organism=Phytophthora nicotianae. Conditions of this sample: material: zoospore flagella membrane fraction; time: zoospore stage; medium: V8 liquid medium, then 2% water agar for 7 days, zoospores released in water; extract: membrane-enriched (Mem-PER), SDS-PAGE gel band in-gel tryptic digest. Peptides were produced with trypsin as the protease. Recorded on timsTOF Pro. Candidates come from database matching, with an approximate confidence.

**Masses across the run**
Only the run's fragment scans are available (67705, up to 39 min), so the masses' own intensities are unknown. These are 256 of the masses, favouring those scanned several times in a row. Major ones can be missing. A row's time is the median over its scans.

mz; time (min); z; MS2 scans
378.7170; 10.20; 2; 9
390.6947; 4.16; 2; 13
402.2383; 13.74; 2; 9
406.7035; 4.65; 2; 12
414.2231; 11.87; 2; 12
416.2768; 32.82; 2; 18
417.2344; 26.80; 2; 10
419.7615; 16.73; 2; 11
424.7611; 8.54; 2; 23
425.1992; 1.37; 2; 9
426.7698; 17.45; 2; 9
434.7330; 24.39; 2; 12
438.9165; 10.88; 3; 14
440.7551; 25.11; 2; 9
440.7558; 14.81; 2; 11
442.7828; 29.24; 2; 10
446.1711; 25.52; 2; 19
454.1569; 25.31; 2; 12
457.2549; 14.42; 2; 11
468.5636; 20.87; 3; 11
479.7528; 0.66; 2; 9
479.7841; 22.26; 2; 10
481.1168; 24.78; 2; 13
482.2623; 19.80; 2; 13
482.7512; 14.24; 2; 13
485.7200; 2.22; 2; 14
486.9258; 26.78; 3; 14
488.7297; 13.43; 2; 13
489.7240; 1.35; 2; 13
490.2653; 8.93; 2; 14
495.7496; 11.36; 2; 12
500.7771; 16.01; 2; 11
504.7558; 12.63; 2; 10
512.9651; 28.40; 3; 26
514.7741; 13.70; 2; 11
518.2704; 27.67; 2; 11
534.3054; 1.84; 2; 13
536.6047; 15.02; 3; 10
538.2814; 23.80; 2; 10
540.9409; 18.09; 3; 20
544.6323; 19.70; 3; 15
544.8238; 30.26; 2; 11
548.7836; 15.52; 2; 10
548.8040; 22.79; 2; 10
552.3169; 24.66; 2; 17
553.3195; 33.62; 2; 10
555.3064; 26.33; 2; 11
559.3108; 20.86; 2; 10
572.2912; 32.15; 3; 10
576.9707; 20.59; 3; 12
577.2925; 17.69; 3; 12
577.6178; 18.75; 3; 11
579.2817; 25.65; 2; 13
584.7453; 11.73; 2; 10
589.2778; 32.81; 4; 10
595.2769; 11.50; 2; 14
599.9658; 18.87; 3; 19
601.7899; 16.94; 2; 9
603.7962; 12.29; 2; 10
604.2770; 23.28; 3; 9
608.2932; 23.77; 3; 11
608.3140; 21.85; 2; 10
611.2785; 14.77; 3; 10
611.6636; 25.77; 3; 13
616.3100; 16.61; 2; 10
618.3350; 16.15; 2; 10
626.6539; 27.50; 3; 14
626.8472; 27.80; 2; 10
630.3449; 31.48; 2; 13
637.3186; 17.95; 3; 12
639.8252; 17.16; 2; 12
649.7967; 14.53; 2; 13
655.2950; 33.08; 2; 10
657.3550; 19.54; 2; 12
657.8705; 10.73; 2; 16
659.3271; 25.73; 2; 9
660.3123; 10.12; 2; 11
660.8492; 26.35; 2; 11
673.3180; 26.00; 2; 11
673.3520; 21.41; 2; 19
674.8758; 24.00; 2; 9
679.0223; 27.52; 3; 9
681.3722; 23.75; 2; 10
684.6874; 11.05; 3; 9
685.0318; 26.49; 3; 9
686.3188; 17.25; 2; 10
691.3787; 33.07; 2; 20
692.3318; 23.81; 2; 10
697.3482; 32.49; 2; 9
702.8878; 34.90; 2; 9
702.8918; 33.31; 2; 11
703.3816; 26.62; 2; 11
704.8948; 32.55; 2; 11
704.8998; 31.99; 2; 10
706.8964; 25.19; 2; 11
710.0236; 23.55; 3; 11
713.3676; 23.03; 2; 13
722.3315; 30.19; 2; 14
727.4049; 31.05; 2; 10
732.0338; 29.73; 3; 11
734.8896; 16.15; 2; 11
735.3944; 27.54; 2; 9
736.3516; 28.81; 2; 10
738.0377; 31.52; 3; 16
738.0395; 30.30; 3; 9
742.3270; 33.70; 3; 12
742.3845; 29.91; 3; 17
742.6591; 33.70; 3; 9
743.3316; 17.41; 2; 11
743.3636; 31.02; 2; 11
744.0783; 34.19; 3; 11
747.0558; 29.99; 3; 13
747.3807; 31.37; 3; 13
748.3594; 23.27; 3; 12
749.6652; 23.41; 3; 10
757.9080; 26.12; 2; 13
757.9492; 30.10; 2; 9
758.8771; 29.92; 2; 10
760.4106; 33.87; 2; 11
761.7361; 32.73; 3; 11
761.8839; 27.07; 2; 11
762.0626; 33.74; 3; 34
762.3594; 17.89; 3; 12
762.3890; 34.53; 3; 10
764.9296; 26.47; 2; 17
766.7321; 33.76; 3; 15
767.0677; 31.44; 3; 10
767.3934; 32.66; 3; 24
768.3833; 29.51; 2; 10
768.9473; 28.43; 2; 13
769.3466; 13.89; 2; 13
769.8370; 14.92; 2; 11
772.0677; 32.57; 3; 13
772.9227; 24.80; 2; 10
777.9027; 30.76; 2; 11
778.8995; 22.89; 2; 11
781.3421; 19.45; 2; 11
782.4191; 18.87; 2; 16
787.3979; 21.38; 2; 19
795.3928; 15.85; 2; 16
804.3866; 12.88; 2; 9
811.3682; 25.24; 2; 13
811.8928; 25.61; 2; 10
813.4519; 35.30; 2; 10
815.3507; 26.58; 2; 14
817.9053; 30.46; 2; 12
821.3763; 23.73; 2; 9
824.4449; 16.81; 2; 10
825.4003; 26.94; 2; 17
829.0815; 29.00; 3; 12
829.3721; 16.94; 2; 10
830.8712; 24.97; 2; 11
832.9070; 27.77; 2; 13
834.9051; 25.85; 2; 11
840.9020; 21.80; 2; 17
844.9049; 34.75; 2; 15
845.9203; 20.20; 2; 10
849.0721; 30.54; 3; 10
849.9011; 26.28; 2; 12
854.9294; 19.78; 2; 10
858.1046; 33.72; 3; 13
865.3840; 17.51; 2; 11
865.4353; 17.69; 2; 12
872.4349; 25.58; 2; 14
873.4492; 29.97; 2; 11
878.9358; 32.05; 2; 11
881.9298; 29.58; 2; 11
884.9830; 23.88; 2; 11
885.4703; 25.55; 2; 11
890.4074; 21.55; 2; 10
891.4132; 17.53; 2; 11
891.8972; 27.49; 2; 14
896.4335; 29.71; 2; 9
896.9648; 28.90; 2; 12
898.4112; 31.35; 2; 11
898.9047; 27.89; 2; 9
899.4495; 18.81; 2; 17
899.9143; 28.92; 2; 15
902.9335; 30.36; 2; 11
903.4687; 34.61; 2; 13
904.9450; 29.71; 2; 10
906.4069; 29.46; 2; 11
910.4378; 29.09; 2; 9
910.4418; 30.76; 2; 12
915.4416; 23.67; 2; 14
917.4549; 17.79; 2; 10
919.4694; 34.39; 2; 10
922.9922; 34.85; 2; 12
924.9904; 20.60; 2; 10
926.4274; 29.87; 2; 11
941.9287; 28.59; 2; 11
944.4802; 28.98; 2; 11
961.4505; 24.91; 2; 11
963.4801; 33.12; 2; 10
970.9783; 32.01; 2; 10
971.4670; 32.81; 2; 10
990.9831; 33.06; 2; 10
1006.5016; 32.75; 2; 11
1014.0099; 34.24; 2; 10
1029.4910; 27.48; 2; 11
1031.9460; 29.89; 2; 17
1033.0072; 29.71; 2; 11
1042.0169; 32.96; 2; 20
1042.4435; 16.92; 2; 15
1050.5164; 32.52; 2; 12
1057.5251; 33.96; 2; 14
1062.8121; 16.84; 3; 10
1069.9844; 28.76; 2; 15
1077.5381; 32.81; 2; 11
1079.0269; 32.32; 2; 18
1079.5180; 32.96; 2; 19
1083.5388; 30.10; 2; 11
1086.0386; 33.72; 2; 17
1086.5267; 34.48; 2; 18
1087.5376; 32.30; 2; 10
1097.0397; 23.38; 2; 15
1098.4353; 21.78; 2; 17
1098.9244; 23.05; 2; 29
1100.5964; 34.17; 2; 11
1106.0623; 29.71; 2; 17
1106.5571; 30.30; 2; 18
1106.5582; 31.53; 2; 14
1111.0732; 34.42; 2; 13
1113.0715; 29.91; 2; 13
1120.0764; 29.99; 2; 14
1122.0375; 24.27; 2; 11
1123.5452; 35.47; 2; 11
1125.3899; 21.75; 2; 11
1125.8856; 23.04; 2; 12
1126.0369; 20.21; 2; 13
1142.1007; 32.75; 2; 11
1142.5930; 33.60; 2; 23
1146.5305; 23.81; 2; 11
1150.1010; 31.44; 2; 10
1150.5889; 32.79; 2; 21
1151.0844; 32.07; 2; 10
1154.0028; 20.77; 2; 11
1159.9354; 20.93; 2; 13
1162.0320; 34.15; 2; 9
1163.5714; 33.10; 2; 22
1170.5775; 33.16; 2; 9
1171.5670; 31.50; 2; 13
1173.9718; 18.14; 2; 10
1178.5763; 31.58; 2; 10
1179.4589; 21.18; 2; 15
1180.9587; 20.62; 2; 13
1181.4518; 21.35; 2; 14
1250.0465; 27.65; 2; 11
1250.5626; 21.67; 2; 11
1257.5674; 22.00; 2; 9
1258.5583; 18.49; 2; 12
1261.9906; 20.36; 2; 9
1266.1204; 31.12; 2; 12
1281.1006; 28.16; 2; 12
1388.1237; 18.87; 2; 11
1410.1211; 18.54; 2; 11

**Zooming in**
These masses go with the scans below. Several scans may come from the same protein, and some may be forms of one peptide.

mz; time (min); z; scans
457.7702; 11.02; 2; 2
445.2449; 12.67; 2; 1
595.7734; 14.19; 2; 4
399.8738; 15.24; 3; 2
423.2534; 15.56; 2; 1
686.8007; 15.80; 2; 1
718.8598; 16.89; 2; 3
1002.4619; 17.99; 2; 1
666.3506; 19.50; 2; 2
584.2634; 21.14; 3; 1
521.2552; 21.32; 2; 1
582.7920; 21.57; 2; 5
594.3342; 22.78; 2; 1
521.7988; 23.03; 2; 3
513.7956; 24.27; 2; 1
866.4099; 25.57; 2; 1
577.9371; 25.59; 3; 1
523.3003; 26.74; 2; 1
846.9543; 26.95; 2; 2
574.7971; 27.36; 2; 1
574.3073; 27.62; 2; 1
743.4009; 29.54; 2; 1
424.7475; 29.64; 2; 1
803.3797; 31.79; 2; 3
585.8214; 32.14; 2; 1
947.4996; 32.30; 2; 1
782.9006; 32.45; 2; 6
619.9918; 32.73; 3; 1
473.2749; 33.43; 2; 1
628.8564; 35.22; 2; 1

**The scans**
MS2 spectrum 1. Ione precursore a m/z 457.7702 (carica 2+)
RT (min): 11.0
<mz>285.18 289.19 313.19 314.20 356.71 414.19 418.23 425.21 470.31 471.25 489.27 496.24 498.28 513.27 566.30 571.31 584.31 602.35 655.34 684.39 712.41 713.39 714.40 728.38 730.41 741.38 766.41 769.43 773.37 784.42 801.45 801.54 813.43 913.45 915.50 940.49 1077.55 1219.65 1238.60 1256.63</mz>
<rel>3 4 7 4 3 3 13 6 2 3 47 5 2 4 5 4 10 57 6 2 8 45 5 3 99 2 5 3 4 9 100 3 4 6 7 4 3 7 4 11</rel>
Labelled peaks:
mz,ion
289.19,y3+ +AAK
418.23,y4+ +E
489.27,y5+ +A
602.35,y6+ +L
730.41,y7+ +Q
801.45,y8+ +A
313.19,b3+ +IAQ
712.41,y7-H2O+
713.39,y7-NH3+
784.42,y8-NH3+
Proposed sequence: IAQLAEAAK (near certain)
Protein: NAD(P)H:quinone oxidoreductase, type IV (L916_04849, W2JEU8)

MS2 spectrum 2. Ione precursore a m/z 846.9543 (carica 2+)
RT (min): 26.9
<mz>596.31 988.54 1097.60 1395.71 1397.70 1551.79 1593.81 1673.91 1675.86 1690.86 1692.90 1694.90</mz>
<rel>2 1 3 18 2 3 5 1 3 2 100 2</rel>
Labelled peaks:
mz,ion
1097.60,y9+
1397.70,y12+ +GDQ
1593.81,y14+ +PV
596.31,b6+
1692.90,parent+
Proposed sequence: VPVGDQPVNIEEQIR (toss-up)
Protein: Dynamin GTPase (L915_14329, W2KMW5), if the peptide is right

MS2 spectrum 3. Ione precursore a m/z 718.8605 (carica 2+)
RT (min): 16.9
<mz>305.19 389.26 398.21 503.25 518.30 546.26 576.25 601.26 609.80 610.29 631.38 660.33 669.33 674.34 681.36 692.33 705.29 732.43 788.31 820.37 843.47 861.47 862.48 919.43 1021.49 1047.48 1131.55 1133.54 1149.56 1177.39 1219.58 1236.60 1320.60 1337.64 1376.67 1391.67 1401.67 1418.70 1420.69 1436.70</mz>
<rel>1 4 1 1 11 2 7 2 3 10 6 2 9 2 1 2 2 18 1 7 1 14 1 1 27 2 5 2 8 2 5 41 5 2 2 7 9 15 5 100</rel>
Labelled peaks:
mz,ion
389.26,y3+ +LTR
518.30,y4+ +E
631.38,y5+ +I
732.43,y6+ +T
861.47,y7+ +E
1021.49,y8+ +C[Carbamidomethyl]
1149.56,y9+ +Q
1236.60,y10+ +S
1337.64,y11+ +T
669.33,y11++
576.25,b5+
705.29,b6+ +E
919.43,b8+ +TI
843.47,y7-H2O+
1131.55,y9-H2O+
1219.58,y10-NH3+
609.80,y10-H2O++
610.29,y10-NH3++
1320.60,y11-NH3+
660.33,y11-H2O++
398.21,b4-H2O+
788.31,b7-H2O+
1436.70,parent+
Proposed sequence: VTSQC[Carbamidomethyl]ETIELTR (near certain)
Protein: Dynamin GTPase (L915_14329, W2KMW5)

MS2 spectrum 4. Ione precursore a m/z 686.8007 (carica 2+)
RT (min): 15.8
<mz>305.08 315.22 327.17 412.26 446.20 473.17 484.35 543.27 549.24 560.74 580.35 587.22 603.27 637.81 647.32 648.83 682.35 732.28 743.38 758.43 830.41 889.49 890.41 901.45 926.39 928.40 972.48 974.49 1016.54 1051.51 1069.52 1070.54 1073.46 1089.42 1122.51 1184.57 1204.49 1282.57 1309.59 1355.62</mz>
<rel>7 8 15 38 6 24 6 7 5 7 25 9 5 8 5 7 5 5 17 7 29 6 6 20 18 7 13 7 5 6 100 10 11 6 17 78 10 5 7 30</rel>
Labelled peaks: no assignments
Proposed sequence: unidentified

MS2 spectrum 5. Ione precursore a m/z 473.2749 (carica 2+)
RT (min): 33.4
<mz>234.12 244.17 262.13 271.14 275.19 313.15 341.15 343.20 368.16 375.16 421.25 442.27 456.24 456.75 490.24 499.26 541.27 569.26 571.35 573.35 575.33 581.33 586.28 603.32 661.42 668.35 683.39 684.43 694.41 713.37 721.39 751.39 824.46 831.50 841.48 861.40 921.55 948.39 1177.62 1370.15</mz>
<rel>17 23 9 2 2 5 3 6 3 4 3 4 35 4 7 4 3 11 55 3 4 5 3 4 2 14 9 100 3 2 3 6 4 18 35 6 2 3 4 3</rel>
Labelled peaks:
mz,ion
244.17,y2+ +PK
571.35,y5+ +DLV
684.43,y6+ +L
831.50,y7+ +F
490.24,b4+
603.32,b5+ +L
586.28,b5-NH3+
234.12,a2+
Proposed sequence: NFLDLVPK (near certain)
Protein: Dynamin GTPase (L915_14329, W2KMW5)

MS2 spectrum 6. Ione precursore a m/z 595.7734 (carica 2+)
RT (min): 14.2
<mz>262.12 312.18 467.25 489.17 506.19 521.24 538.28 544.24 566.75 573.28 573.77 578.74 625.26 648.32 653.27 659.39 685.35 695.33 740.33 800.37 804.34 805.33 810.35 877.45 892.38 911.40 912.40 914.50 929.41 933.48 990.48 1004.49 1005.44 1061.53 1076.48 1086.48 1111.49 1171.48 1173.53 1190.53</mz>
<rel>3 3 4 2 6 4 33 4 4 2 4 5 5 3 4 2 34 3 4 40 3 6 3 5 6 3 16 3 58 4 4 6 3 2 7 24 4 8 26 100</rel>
Labelled peaks:
mz,ion
312.18,y2+ +HR
538.28,y4+ +PE
685.35,y5+ +F
800.37,y6+ +D
929.41,y7+ +E
1076.48,y8+ +F
262.12,b2+ +NF
506.19,b4+ +ED
521.24,y4-NH3+
911.40,y7-H2O+
912.40,y7-NH3+
1190.53,parent+
Proposed sequence: NFEDFPEHR (very likely)
Protein: CRM1 C terminal Exportin 1 protein (AM587_10014338, W2K2D1)

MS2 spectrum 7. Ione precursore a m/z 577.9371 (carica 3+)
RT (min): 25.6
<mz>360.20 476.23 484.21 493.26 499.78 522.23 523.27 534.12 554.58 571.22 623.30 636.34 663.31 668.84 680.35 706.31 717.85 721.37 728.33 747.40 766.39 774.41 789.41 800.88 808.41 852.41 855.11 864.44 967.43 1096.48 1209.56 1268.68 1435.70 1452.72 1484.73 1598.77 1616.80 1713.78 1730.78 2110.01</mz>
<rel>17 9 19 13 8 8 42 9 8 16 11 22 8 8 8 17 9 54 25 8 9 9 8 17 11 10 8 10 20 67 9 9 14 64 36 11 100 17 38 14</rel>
Labelled peaks:
mz,ion
360.20,y4+
523.27,y5+ +Y
493.26,b4+
721.37,b6+ +VE
852.41,b7+ +M
967.43,b8+ +D
1096.48,b9+ +E
1209.56,b10+ +L
800.88,y14-NH3++
476.23,b4-NH3+
Proposed sequence: NHQLVEMDELYGGAR (very likely)
Protein: Dynamin GTPase (L915_14329, W2KMW5)

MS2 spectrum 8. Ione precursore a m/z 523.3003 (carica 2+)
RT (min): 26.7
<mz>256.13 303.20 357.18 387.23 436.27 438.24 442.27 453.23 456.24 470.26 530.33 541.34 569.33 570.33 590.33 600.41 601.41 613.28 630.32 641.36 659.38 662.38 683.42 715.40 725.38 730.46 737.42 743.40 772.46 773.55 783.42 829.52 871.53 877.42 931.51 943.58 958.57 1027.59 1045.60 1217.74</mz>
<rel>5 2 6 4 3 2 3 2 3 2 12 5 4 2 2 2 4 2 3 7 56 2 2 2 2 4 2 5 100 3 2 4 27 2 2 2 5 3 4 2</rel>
Labelled peaks:
mz,ion
303.20,y3+ +VGK
530.33,y5+ +NI
659.38,y6+ +E
772.46,y7+ +L
871.53,y8+ +V
436.27,y8++
958.57,y9+ +S
387.23,b4+
630.32,b6+ +EN
743.40,b7+ +I
641.36,y6-H2O+
256.13,b3-H2O+
613.28,b6-NH3+
725.38,b7-H2O+
715.40,a7+
1045.60,parent+
357.18,int LEN
470.26,int LENI
Proposed sequence: SSVLENIVGK (near certain)
Protein: Dynamin GTPase (L915_14329, W2KMW5)

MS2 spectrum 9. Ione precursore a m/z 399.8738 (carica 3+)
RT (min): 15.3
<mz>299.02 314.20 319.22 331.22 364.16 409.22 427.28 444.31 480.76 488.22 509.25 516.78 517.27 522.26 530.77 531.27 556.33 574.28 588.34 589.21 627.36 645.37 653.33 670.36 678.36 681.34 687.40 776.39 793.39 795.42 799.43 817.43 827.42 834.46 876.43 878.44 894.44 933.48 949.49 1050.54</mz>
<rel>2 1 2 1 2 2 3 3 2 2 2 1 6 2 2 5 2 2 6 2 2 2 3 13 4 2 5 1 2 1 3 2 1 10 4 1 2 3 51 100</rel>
Labelled peaks:
mz,ion
331.22,y2+ +RR
444.31,y3+ +I
834.46,y6+ +FNE
949.49,y7+ +D
1050.54,y8+ +T
364.16,b3+ +FTD
314.20,y2-NH3+
427.28,y3-NH3+
556.33,y4-NH3+
670.36,y5-NH3+
817.43,y6-NH3+
409.22,y6-NH3++
517.27,y8-NH3++
Proposed sequence: FTDFNEIRR (near certain)
Protein: Dynamin GTPase (L915_14329, W2KMW5)

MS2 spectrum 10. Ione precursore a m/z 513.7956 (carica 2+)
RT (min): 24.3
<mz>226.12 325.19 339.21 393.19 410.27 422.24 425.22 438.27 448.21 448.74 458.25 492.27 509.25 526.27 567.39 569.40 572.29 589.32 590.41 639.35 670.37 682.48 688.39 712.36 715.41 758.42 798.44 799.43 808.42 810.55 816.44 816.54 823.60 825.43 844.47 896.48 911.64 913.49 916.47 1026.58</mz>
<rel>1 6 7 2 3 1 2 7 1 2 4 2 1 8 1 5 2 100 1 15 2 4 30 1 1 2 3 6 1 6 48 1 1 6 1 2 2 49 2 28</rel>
Labelled peaks:
mz,ion
393.19,y3+ +SMR
492.27,y4+ +V
589.32,y5+ +P
688.39,y6+ +V
816.44,y7+ +Q
913.49,y8+ +P
339.21,b3+ +LPQ
438.27,b4+ +V
572.29,y5-NH3+
670.37,y6-H2O+
798.44,y7-H2O+
799.43,y7-NH3+
896.48,y8-NH3+
448.74,y8-NH3++
1026.58,parent+
226.12,int PQ
325.19,int PQV
422.24,int PQVP
Proposed sequence: LPQVPVSMR (near certain)
Protein: Dynamin GTPase (L915_14329, W2KMW5)
Probable second peptide in the scan: DSWITSYR (2+), giving y3+ 425.22, y4+ 526.27, y5+ 639.35, y6+ 825.43

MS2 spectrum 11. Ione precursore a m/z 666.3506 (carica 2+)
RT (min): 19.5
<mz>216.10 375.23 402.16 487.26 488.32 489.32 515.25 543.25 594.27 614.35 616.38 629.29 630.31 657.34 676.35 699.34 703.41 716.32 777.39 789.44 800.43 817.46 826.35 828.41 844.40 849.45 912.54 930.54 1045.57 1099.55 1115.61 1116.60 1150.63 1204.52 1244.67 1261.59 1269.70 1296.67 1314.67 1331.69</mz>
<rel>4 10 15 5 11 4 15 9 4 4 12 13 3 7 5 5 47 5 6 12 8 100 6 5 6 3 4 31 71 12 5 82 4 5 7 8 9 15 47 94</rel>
Labelled peaks:
mz,ion
375.23,y3+ +SIR
488.32,y4+ +L
616.38,y5+ +Q
703.41,y6+ +S
817.46,y7+ +N
930.54,y8+ +I
1045.57,y9+ +D
1116.60,y10+ +A
1244.67,y11+ +Q
216.10,b2+ +SQ
402.16,b4+ +AD
515.25,b5+ +I
629.29,b6+ +N
716.32,b7+ +S
844.40,b8+ +Q
800.43,y7-NH3+
912.54,y8-H2O+
487.26,a5+
657.34,parent-H2O++
Proposed sequence: SQADINSQLSIR (near certain)
Protein: Dynamin GTPase (L915_14329, W2KMW5)

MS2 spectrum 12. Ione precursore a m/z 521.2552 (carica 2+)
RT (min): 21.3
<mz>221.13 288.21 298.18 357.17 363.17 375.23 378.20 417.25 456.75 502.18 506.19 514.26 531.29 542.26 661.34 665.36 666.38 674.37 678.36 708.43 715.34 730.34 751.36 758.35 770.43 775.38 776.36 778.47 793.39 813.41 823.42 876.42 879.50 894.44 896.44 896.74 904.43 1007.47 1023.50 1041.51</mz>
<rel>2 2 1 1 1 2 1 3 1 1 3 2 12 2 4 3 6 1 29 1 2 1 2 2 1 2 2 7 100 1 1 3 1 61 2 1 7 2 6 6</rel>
Relative to scan 9, the neutral mass is about 156.10 Da lighter. Shifted by that mass: that scan's y3+ to 288.21 (y2+ here), y6+ to 678.36 (y5+ here), y7+ to 793.39 (y6+ here), y8+ to 894.44 (y7+ here).
Labelled peaks:
mz,ion
288.21,y2+ +IR
417.25,y3+ +E
531.29,y4+ +N
678.36,y5+ +F
793.39,y6+ +D
894.44,y7+ +T
514.26,y4-NH3+
661.34,y5-NH3+
775.38,y6-H2O+
776.36,y6-NH3+
876.42,y7-H2O+
221.13,a2+
1041.51,parent+
506.19,int DFNE
Proposed sequence: FTDFNEIR (near certain)
Protein: Dynamin GTPase (L915_14329, W2KMW5)

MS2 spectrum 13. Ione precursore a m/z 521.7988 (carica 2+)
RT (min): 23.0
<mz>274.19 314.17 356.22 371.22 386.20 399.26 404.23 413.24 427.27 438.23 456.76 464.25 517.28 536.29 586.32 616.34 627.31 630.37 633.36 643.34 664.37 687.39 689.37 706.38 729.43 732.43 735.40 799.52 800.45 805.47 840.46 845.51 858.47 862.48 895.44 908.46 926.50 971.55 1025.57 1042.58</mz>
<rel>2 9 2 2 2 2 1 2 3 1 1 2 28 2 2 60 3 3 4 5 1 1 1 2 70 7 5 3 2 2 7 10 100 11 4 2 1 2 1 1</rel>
Labelled peaks:
mz,ion
274.19,y2+ +VR
517.28,y4+ +NE
616.34,y5+ +V
729.43,y6+ +I
858.47,y7+ +E
314.17,b3+ +ALE
840.46,y7-H2O+
Proposed sequence: ALEIVNEVR (near certain)
Protein: Dynamin GTPase (L915_14329, W2KMW5)

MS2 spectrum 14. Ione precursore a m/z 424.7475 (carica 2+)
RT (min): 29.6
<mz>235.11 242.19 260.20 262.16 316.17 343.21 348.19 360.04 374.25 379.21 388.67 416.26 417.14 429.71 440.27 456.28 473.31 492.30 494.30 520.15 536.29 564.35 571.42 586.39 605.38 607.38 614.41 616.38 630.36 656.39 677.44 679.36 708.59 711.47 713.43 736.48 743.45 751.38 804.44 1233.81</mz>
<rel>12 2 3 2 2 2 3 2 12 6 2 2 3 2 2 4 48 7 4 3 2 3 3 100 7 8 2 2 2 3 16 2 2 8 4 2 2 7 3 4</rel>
Labelled peaks:
mz,ion
260.20,y2+ +IK
374.25,y3+ +N
473.31,y4+ +V
586.39,y5+ +L
242.19,y2-H2O+
456.28,y4-NH3+
235.11,a2+
348.19,a3+
Proposed sequence: DFLVNIK (very likely)
Protein: CRM1 C terminal Exportin 1 protein (AM587_10014338, W2K2D1)

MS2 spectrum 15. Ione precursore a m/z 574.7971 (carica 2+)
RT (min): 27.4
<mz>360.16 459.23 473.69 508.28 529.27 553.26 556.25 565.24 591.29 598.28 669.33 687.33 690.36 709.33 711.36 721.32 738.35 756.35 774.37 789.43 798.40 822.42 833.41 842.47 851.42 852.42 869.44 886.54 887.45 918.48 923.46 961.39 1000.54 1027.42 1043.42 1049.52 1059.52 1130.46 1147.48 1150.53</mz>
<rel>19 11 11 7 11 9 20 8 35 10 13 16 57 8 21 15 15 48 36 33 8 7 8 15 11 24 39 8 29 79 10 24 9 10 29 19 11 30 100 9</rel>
Labelled peaks:
mz,ion
591.29,y5+
690.36,y6+ +V
789.43,y7+ +V
918.48,y8+ +E
1049.52,y9+ +M
360.16,b3+ +VME
459.23,b4+ +V
Proposed sequence: VMEVVN[Deamidated]GMLR (very likely)
Protein: Dynamin GTPase (L915_14329, W2KMW5)

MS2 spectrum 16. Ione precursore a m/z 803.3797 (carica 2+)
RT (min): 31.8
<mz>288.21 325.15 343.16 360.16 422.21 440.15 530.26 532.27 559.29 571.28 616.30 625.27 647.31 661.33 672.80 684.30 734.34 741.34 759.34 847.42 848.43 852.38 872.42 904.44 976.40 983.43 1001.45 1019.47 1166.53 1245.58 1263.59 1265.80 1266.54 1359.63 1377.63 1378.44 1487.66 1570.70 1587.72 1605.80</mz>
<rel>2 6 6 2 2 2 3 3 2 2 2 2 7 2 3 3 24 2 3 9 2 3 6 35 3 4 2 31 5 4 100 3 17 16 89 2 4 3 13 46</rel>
Labelled peaks:
mz,ion
288.21,y2+ +IR
532.27,y4+ +ED
647.31,y5+ +D
734.34,y6+ +S
847.42,y7+ +L
904.44,y8+ +G
1019.47,y9+ +D
1166.53,y10+ +F
1263.59,y11+ +P
1377.63,y12+ +N
343.16,b3+ +EVN
759.34,b7+
872.42,b8+ +L
1001.45,y9-H2O+
1245.58,y11-H2O+
1359.63,y12-H2O+
325.15,b3-H2O+
684.30,b6-H2O+
360.16,int PFD
Proposed sequence: EVNPFDGLSDEDIR (near certain)
Protein: Dynamin GTPase (L915_14329, W2KMW5)

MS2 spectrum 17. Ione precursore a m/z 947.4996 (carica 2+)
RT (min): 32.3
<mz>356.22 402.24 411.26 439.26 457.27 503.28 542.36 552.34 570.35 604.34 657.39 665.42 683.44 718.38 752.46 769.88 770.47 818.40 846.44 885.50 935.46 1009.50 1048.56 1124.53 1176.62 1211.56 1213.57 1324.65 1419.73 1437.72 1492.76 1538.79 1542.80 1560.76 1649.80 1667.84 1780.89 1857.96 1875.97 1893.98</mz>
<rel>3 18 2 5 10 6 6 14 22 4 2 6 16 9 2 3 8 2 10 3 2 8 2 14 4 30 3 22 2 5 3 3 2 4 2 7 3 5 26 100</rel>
Labelled peaks:
mz,ion
402.24,y4+
503.28,y5+ +T
604.34,y6+ +T
718.38,y7+ +N
846.44,y8+ +Q
1009.50,y9+ +Y
1124.53,y10+ +D
1211.56,y11+ +S
1324.65,y12+ +L
1437.72,y13+ +I
1538.79,y14+ +T
769.88,y14++
1667.84,y15+ +E
1780.89,y16+ +L
356.22,b3+ +LLE
457.27,b4+ +T
570.35,b5+ +I
683.44,b6+ +L
770.47,b7+ +S
885.50,b8+ +D
1048.56,b9+ +Y
1176.62,b10+ +Q
1492.76,b13+ +NTT
1419.73,y13-H2O+
1649.80,y15-H2O+
439.26,b4-H2O+
552.34,b5-H2O+
665.42,b6-H2O+
752.46,b7-H2O+
542.36,a5+
1893.98,parent+
Proposed sequence: LLETILSDYQNTTPSAK (near certain)
Protein: CRM1 C terminal Exportin 1 protein (AM587_10014338, W2K2D1)

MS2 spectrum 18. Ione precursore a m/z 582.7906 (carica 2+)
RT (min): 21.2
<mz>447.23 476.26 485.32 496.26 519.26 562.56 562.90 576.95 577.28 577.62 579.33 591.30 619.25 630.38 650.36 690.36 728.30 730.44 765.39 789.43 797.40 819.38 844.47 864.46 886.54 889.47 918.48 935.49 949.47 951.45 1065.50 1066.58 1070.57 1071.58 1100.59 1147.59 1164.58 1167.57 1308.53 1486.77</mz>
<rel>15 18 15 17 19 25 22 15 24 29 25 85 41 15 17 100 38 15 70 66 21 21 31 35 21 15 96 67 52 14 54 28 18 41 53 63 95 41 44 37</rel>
Relative to scan 15, the neutral mass is about 15.99 Da heavier. The peaks in common include scan 15's y5+, y6+, y7+ and y8+. Shifted by that mass: that scan's y9+ to 1065.50.
Labelled peaks:
mz,ion
476.26,y4+
591.30,y5+ +N[Deamidated]
690.36,y6+ +V
789.43,y7+ +V
918.48,y8+ +E
1065.50,y9+ +M[Oxidation]
1164.58,parent+
Proposed sequence: VM[Oxidation]EVVN[Deamidated]GMLR (near certain)
Protein: Dynamin GTPase (L915_14329, W2KMW5)

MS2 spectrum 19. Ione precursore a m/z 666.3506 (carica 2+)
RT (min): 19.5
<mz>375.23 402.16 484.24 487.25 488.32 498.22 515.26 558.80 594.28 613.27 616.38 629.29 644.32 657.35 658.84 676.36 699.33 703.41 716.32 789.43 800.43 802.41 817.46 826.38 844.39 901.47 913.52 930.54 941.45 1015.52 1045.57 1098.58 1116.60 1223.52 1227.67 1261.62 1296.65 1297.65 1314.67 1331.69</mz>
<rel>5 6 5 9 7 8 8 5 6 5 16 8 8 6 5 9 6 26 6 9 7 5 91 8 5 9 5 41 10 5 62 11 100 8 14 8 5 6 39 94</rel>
Same precursor as scan 11 and at about the same time. Recurring here: that scan's y3+, y4+, y5+, y6+, y7+, y8+, y9+ and y10+.
Labelled peaks:
mz,ion
375.23,y3+ +SIR
488.32,y4+ +L
616.38,y5+ +Q
703.41,y6+ +S
817.46,y7+ +N
930.54,y8+ +I
1045.57,y9+ +D
1116.60,y10+ +A
558.80,y10++
629.29,b6+
716.32,b7+ +S
844.39,b8+ +Q
800.43,y7-NH3+
913.52,y8-NH3+
1098.58,y10-H2O+
498.22,b5-NH3+
826.38,b8-H2O+
657.35,parent-H2O++
1331.69,parent+
Proposed sequence: SQADINSQLSIR (near certain)
Protein: Dynamin GTPase (L915_14329, W2KMW5)

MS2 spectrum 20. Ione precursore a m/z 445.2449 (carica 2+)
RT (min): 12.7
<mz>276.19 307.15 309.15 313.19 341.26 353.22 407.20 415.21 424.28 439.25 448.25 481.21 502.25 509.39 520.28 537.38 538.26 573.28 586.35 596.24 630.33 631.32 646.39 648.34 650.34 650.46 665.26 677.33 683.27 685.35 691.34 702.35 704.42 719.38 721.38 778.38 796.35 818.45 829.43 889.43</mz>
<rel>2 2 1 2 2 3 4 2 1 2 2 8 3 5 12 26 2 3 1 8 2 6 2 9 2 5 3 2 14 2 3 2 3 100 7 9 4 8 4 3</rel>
Labelled peaks:
mz,ion
407.20,y3+ +MEK
520.28,y4+ +L
648.34,y5+ +Q
719.38,y6+ +A
818.45,y7+ +V
630.33,y5-H2O+
631.32,y5-NH3+
702.35,y6-NH3+
Proposed sequence: AVAQLMEK (very likely)
Protein: Dynamin GTPase (L915_14329, W2KMW5)

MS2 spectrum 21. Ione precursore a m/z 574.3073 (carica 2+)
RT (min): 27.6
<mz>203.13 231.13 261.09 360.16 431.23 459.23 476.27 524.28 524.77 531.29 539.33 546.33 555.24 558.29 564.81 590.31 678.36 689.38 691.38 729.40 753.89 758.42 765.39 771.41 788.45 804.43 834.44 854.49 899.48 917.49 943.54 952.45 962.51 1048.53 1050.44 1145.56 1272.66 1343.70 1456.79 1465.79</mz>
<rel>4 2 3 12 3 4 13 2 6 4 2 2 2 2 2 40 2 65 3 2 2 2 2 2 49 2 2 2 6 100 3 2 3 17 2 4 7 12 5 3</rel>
Against scan 15, this peptide measures about 0.98 Da lighter. Shared peaks include scan 15's b3+ and b4+. Moved by the same mass: that scan's y5+ to 590.31, y6+ to 689.38, y7+ to 788.45, y8+ to 917.49, y9+ to 1048.53.
Labelled peaks:
mz,ion
476.27,y4+
590.31,y5+ +N
689.38,y6+ +V
788.45,y7+ +V
917.49,y8+ +E
1048.53,y9+ +M
524.77,y9++
360.16,b3+ +VME
459.23,b4+ +V
771.41,y7-NH3+
899.48,y8-H2O+
431.23,a4+
261.09,int ME
Proposed sequence: VMEVVNGMLR (near certain)
Protein: Dynamin GTPase (L915_14329, W2KMW5)

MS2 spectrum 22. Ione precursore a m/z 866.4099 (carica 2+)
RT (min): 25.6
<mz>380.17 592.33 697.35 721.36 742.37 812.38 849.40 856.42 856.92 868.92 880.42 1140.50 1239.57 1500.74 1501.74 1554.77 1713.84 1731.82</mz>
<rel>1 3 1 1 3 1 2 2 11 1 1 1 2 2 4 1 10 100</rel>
Labelled peaks:
mz,ion
880.42,y8+
1140.50,y10+ +EM
1239.57,y11+ +V
380.17,b3+ +NHQ
592.33,b5+ +LV
721.36,b6+ +E
1731.82,parent+
Proposed sequence: NHQLVEMDELYGGAR (very likely)
Protein: Dynamin GTPase (L915_14329, W2KMW5)

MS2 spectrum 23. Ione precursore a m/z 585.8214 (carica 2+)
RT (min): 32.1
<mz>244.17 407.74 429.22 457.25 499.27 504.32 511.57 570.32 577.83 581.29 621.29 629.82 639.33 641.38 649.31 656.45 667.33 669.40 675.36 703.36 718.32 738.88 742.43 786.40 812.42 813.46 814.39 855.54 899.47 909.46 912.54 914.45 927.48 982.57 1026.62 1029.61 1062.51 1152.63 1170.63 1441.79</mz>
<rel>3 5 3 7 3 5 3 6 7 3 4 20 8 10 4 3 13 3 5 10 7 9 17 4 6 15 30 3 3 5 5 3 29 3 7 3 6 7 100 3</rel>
Labelled peaks:
mz,ion
244.17,y2+ +PK
504.32,y4+ +FL
641.38,y5+ +H
742.43,y6+ +T
813.46,y7+ +A
912.54,y8+ +V
429.22,b4+
667.33,b6+ +TH
814.39,b7+ +F
927.48,b8+ +L
649.31,b6-H2O+
909.46,b8-H2O+
639.33,a6+
786.40,a7+
1170.63,parent+
499.27,int THFL
Proposed sequence: [Gln->pyro-Glu]-QFVATHFLPK (near certain)
Protein: CRM1 C terminal Exportin 1 protein (AM587_10014338, W2K2D1)

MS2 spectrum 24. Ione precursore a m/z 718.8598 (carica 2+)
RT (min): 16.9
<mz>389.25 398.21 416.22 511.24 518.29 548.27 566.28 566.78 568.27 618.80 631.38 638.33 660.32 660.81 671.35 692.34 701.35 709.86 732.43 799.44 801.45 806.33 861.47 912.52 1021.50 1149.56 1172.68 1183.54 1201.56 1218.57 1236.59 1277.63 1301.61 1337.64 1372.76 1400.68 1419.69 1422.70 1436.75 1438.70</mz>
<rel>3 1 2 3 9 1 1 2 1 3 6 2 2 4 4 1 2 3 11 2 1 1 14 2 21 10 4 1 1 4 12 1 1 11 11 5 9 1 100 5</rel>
Same precursor as scan 3 and at about the same time. Recurring here: scan 3's y4+, y5+, y6+, y7+, y8+, y9+, y10+ and y11+.
Labelled peaks:
mz,ion
389.25,y3+ +LTR
518.29,y4+ +E
631.38,y5+ +I
732.43,y6+ +T
861.47,y7+ +E
1021.50,y8+ +C[Carbamidomethyl]
1149.56,y9+ +Q
1236.59,y10+ +S
618.80,y10++
1337.64,y11+ +T
416.22,b4+
806.33,b7+ +C[Carbamidomethyl]ET
566.28,y9-H2O++
1218.57,y10-H2O+
660.32,y11-H2O++
660.81,y11-NH3++
398.21,b4-H2O+
709.86,parent-H2O++
Proposed sequence: VTSQC[Carbamidomethyl]ETIELTR (near certain)
Protein: Dynamin GTPase (L915_14329, W2KMW5)

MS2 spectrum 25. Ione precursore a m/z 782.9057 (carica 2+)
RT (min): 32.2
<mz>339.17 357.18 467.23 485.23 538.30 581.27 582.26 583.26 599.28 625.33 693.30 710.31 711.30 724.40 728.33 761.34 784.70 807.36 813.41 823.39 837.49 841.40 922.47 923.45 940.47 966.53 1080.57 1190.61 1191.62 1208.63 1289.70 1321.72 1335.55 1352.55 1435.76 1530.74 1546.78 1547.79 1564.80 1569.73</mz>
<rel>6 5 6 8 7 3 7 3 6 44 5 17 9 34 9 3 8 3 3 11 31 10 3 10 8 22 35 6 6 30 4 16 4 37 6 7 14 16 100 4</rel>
Labelled peaks:
mz,ion
538.30,y4+
625.33,y5+ +S
724.40,y6+ +V
837.49,y7+ +L
966.53,y8+ +E
1080.57,y9+ +N
1208.63,y10+ +Q
1321.72,y11+ +I
1435.76,y12+ +N
357.18,b3+ +ENI
485.23,b4+ +Q
599.28,b5+ +N
728.33,b6+ +E
841.40,b7+ +L
940.47,b8+ +V
1190.61,y10-H2O+
1191.62,y10-NH3+
467.23,b4-H2O+
581.27,b5-H2O+
582.26,b5-NH3+
710.31,b6-H2O+
711.30,b6-NH3+
823.39,b7-H2O+
922.47,b8-H2O+
923.45,b8-NH3+
813.41,a7+
1564.80,parent+
Proposed sequence: ENIQNELVSSLYR (near certain)
Protein: Dynamin GTPase (L915_14329, W2KMW5)

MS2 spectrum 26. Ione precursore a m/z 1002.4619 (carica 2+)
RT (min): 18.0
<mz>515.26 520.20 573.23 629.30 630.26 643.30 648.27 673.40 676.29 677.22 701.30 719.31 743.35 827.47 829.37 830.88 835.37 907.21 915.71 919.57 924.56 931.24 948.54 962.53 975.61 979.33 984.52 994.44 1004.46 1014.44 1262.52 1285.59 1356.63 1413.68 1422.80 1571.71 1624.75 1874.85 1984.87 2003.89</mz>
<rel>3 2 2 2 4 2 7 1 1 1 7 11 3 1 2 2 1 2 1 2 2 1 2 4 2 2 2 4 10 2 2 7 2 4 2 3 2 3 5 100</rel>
Labelled peaks:
mz,ion
515.26,y4+
629.30,y5+ +N
1285.59,y11+
643.30,y11++
1356.63,y12+ +A
1413.68,y13+ +G
1571.71,y15+ +SA
1874.85,y18+ +TMA
520.20,b5+
648.27,b7+ +AG
719.31,b8+ +A
1262.52,b13+
1624.75,y16-H2O+
573.23,b6-H2O+
630.26,b7-H2O+
701.30,b8-H2O+
2003.89,parent+
Proposed sequence: ETMASAGAPSNNMINQDPR (very likely)
Protein: Dynamin GTPase (L915_14329, W2KMW5)

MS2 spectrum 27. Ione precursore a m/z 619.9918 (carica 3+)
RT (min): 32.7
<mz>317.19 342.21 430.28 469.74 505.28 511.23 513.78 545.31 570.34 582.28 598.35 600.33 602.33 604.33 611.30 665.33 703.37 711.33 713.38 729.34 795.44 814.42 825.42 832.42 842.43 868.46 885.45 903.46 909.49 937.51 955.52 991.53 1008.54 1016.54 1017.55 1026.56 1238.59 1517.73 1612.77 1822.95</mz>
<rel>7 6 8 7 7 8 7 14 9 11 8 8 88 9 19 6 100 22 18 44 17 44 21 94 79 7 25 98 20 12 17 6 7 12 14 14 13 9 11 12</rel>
Labelled peaks:
mz,ion
317.19,y3+ +AAR
430.28,y4+ +I
545.31,y5+ +D
602.33,y6+ +G
703.37,y7+ +T
832.42,y8+ +E
903.46,y9+ +A
1016.54,y10+ +L
729.34,b6+
842.43,b7+ +L
955.52,b8+ +L
1026.56,b9+ +A
513.78,b9++
814.42,y8-H2O+
885.45,y9-H2O+
582.28,b5-H2O+
711.33,b6-H2O+
937.51,b8-H2O+
469.74,b8-NH3++
1008.54,b9-H2O+
1017.55,y10+ isotope
Proposed sequence: EDKLNELLAETGDIAAR (near certain)
Protein: Dynamin GTPase (L915_14329, W2KMW5)

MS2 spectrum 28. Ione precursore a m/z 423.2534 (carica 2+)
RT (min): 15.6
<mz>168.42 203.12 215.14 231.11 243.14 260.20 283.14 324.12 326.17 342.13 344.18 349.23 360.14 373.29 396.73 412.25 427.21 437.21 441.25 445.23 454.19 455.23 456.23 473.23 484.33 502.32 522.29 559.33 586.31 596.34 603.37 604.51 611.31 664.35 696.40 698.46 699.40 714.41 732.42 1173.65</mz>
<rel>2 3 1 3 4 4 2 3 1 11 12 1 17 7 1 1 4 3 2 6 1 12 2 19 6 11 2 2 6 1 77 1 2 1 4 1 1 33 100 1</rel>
Labelled peaks:
mz,ion
260.20,y2+ +IK
373.29,y3+ +I
502.32,y4+ +E
603.37,y5+ +T
732.42,y6+ +E
344.18,b3+ +IET
473.23,b4+ +E
586.31,b5+ +I
699.40,b6+ +I
714.41,y6-H2O+
326.17,b3-H2O+
215.14,a2+
445.23,a4+
342.13,int ETE-H2O
360.14,int ETE
Proposed sequence: IETEIIK (near certain)
Protein: Dynamin GTPase (L915_14329, W2KMW5)

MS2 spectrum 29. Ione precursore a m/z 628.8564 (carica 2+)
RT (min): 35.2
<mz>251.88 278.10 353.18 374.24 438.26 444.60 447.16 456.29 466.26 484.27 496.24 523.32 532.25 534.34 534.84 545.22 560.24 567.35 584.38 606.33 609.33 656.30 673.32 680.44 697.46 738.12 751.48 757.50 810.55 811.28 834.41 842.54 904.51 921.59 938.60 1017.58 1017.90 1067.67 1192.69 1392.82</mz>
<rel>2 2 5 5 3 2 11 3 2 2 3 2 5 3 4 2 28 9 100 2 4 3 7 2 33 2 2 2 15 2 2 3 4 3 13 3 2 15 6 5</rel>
Labelled peaks:
mz,ion
374.24,y3+ +INK
584.38,y5+ +PI
697.46,y6+ +I
810.55,y7+ +L
938.60,y8+ +Q
1067.67,y9+ +E
534.34,y9++
447.16,b3+ +[Acetyl]-M[Oxidation]EQ
560.24,b4+ +L
673.32,b5+ +I
567.35,y5-NH3+
680.44,y6-NH3+
921.59,y8-NH3+
496.24,b4-CH4SO+
609.33,b5-CH4SO+
656.30,b5-NH3+
532.25,a4+
Proposed sequence: [Acetyl]-M[Oxidation]EQLIPIINK (near certain)
Protein: Dynamin GTPase (L915_14329, W2KMW5)

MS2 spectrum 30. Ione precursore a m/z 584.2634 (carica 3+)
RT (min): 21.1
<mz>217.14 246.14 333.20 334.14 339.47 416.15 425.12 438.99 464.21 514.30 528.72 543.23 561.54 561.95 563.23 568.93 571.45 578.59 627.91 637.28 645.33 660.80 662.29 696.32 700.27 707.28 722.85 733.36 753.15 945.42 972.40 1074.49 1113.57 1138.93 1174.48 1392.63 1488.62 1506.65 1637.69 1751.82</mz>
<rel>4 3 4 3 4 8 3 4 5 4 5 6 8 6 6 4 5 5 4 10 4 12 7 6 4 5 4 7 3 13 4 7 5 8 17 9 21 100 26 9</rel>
Labelled peaks:
mz,ion
464.21,y4+
707.28,y7+ +AGD
945.42,y9+ +HT
660.80,y12++ +FVE
696.32,y13++ +A
1506.65,y14+ +D
1637.69,y15+ +M
528.72,y10-H2O++
1488.62,y14-H2O+
217.14,a2+
578.59,parent-NH3+++
334.14,int DAF
Proposed sequence: LMDAFVEHTAGDDSSR (very likely)
Protein: CRM1 C terminal Exportin 1 protein (AM587_10014338, W2K2D1)

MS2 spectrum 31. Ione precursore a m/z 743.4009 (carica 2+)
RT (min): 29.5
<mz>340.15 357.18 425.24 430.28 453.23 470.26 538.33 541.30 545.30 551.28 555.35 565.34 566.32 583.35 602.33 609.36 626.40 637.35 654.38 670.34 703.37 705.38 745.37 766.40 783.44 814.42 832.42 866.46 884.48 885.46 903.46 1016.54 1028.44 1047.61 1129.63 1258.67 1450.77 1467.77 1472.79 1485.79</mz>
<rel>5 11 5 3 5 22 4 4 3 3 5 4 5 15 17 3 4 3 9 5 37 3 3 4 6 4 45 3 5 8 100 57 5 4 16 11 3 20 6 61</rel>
Against scan 27, this peptide measures about 372.17 Da lighter. Recurring here: scan 27's y4+, y5+, y6+, y7+, y8+, y9+ and y10+. Shifted by that mass: that scan's b6+ to 357.18 (b3+ here), b7+ to 470.26 (b4+ here), b8+ to 583.35 (b5+ here), b9+ to 654.38 (b6+ here).
Labelled peaks:
mz,ion
430.28,y4+
545.30,y5+ +D
602.33,y6+ +G
703.37,y7+ +T
832.42,y8+ +E
903.46,y9+ +A
1016.54,y10+ +L
1129.63,y11+ +L
1258.67,y12+ +E
357.18,b3+ +LNE
470.26,b4+ +L
583.35,b5+ +L
654.38,b6+ +A
783.44,b7+ +E
884.48,b8+ +T
814.42,y8-H2O+
340.15,b3-NH3+
453.23,b4-NH3+
565.34,b5-H2O+
566.32,b5-NH3+
637.35,b6-NH3+
766.40,b7-NH3+
866.46,b8-H2O+
555.35,a5+
1485.79,parent+
Proposed sequence: LNELLAETGDIAAR (near certain)
Protein: Dynamin GTPase (L915_14329, W2KMW5)

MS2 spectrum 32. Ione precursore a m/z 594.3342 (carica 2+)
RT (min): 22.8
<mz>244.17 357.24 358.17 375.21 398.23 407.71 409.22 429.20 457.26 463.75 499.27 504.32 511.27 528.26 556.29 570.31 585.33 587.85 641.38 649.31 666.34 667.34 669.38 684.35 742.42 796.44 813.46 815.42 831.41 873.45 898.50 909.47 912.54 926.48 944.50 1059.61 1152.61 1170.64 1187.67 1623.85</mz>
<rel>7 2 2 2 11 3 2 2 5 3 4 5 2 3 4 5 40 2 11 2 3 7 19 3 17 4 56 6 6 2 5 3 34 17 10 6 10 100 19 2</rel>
Against scan 23, this peptide measures about 17.03 Da heavier. Recurring here: that scan's y2+, y4+, y5+, y6+, y7+ and y8+. Moved by the same mass: scan 23's b6+ to 684.35, b7+ to 831.41, b8+ to 944.50.
Labelled peaks:
mz,ion
244.17,y2+ +PK
504.32,y4+ +FL
641.38,y5+ +H
742.42,y6+ +T
813.46,y7+ +A
912.54,y8+ +V
1059.61,y9+ +F
375.21,b3+ +QFV
684.35,b6+ +ATH
831.41,b7+ +F
944.50,b8+ +L
796.44,y7-NH3+
398.23,y7-H2O++
358.17,b3-NH3+
666.34,b6-H2O+
926.48,b8-H2O+
463.75,b8-H2O++
585.33,parent-H2O++
1187.67,parent+
409.22,int VATH
499.27,int THFL
Proposed sequence: QFVATHFLPK (near certain)
Protein: CRM1 C terminal Exportin 1 protein (AM587_10014338, W2K2D1)

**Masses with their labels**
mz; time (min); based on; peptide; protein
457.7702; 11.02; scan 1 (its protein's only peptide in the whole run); IAQLAEAAK; NAD(P)H:quinone oxidoreductase, type IV (W2JEU8) (rests on one peptide)
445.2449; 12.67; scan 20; AVAQLMEK; Dynamin GTPase (W2KMW5)
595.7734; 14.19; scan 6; NFEDFPEHR; CRM1 C terminal Exportin 1 protein (W2K2D1)
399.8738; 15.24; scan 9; FTDFNEIRR; Dynamin GTPase (W2KMW5)
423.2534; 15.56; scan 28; IETEIIK; Dynamin GTPase (W2KMW5)
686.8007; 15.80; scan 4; no label; -
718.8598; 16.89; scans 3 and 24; VTSQC[Carbamidomethyl]ETIELTR; Dynamin GTPase (W2KMW5)
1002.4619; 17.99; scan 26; ETMASAGAPSNNMINQDPR; Dynamin GTPase (W2KMW5)
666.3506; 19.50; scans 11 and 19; SQADINSQLSIR; Dynamin GTPase (W2KMW5)
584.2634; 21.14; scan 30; LMDAFVEHTAGDDSSR; CRM1 C terminal Exportin 1 protein (W2K2D1)
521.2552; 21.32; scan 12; FTDFNEIR; Dynamin GTPase (W2KMW5)
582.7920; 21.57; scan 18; VM[Oxidation]EVVN[Deamidated]GMLR; Dynamin GTPase (W2KMW5)
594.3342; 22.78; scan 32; QFVATHFLPK; CRM1 C terminal Exportin 1 protein (W2K2D1)
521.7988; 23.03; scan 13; ALEIVNEVR; Dynamin GTPase (W2KMW5)
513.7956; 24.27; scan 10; LPQVPVSMR; Dynamin GTPase (W2KMW5)
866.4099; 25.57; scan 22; NHQLVEMDELYGGAR; Dynamin GTPase (W2KMW5)
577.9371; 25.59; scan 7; NHQLVEMDELYGGAR; Dynamin GTPase (W2KMW5)
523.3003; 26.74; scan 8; SSVLENIVGK; Dynamin GTPase (W2KMW5)
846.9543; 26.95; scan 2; VPVGDQPVNIEEQIR (uncertain); Dynamin GTPase (W2KMW5), if the peptide is right
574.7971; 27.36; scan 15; VMEVVN[Deamidated]GMLR; Dynamin GTPase (W2KMW5)
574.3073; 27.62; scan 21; VMEVVNGMLR; Dynamin GTPase (W2KMW5)
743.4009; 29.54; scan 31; LNELLAETGDIAAR; Dynamin GTPase (W2KMW5)
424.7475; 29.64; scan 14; DFLVNIK; CRM1 C terminal Exportin 1 protein (W2K2D1)
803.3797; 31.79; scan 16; EVNPFDGLSDEDIR; Dynamin GTPase (W2KMW5)
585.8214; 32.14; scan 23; [Gln->pyro-Glu]-QFVATHFLPK; CRM1 C terminal Exportin 1 protein (W2K2D1)
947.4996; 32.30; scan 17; LLETILSDYQNTTPSAK; CRM1 C terminal Exportin 1 protein (W2K2D1)
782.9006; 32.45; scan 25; ENIQNELVSSLYR; Dynamin GTPase (W2KMW5)
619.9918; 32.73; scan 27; EDKLNELLAETGDIAAR; Dynamin GTPase (W2KMW5)
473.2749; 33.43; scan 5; NFLDLVPK; Dynamin GTPase (W2KMW5)
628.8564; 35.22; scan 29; [Acetyl]-M[Oxidation]EQLIPIINK; Dynamin GTPase (W2KMW5)

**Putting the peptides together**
- Scans 3, 5, 7, 8, 9, 10, 11, 12, 13, 15, 16, 18, 19, 20, 21, 22, 24, 25, 26, 27, 28, 29 and 31: 18 peptides of Dynamin GTPase (L915_14329, W2KMW5). These scans cover residues 1-10, 39-48, 97-105, 244-255, 355-369, 384-397, 446-457, 465-474, 508-515, 519-537, 591-599, 610-616, 629-636, 648-677 and 691-699 of its 705 residues. Scan 2 may belong here too.
- Scans 6, 14, 17, 23, 30 and 32: 5 peptides of CRM1 C terminal Exportin 1 protein (AM587_10014338, W2K2D1). These scans cover residues 750-792, 833-841 and 1021-1027 of its 1076 residues.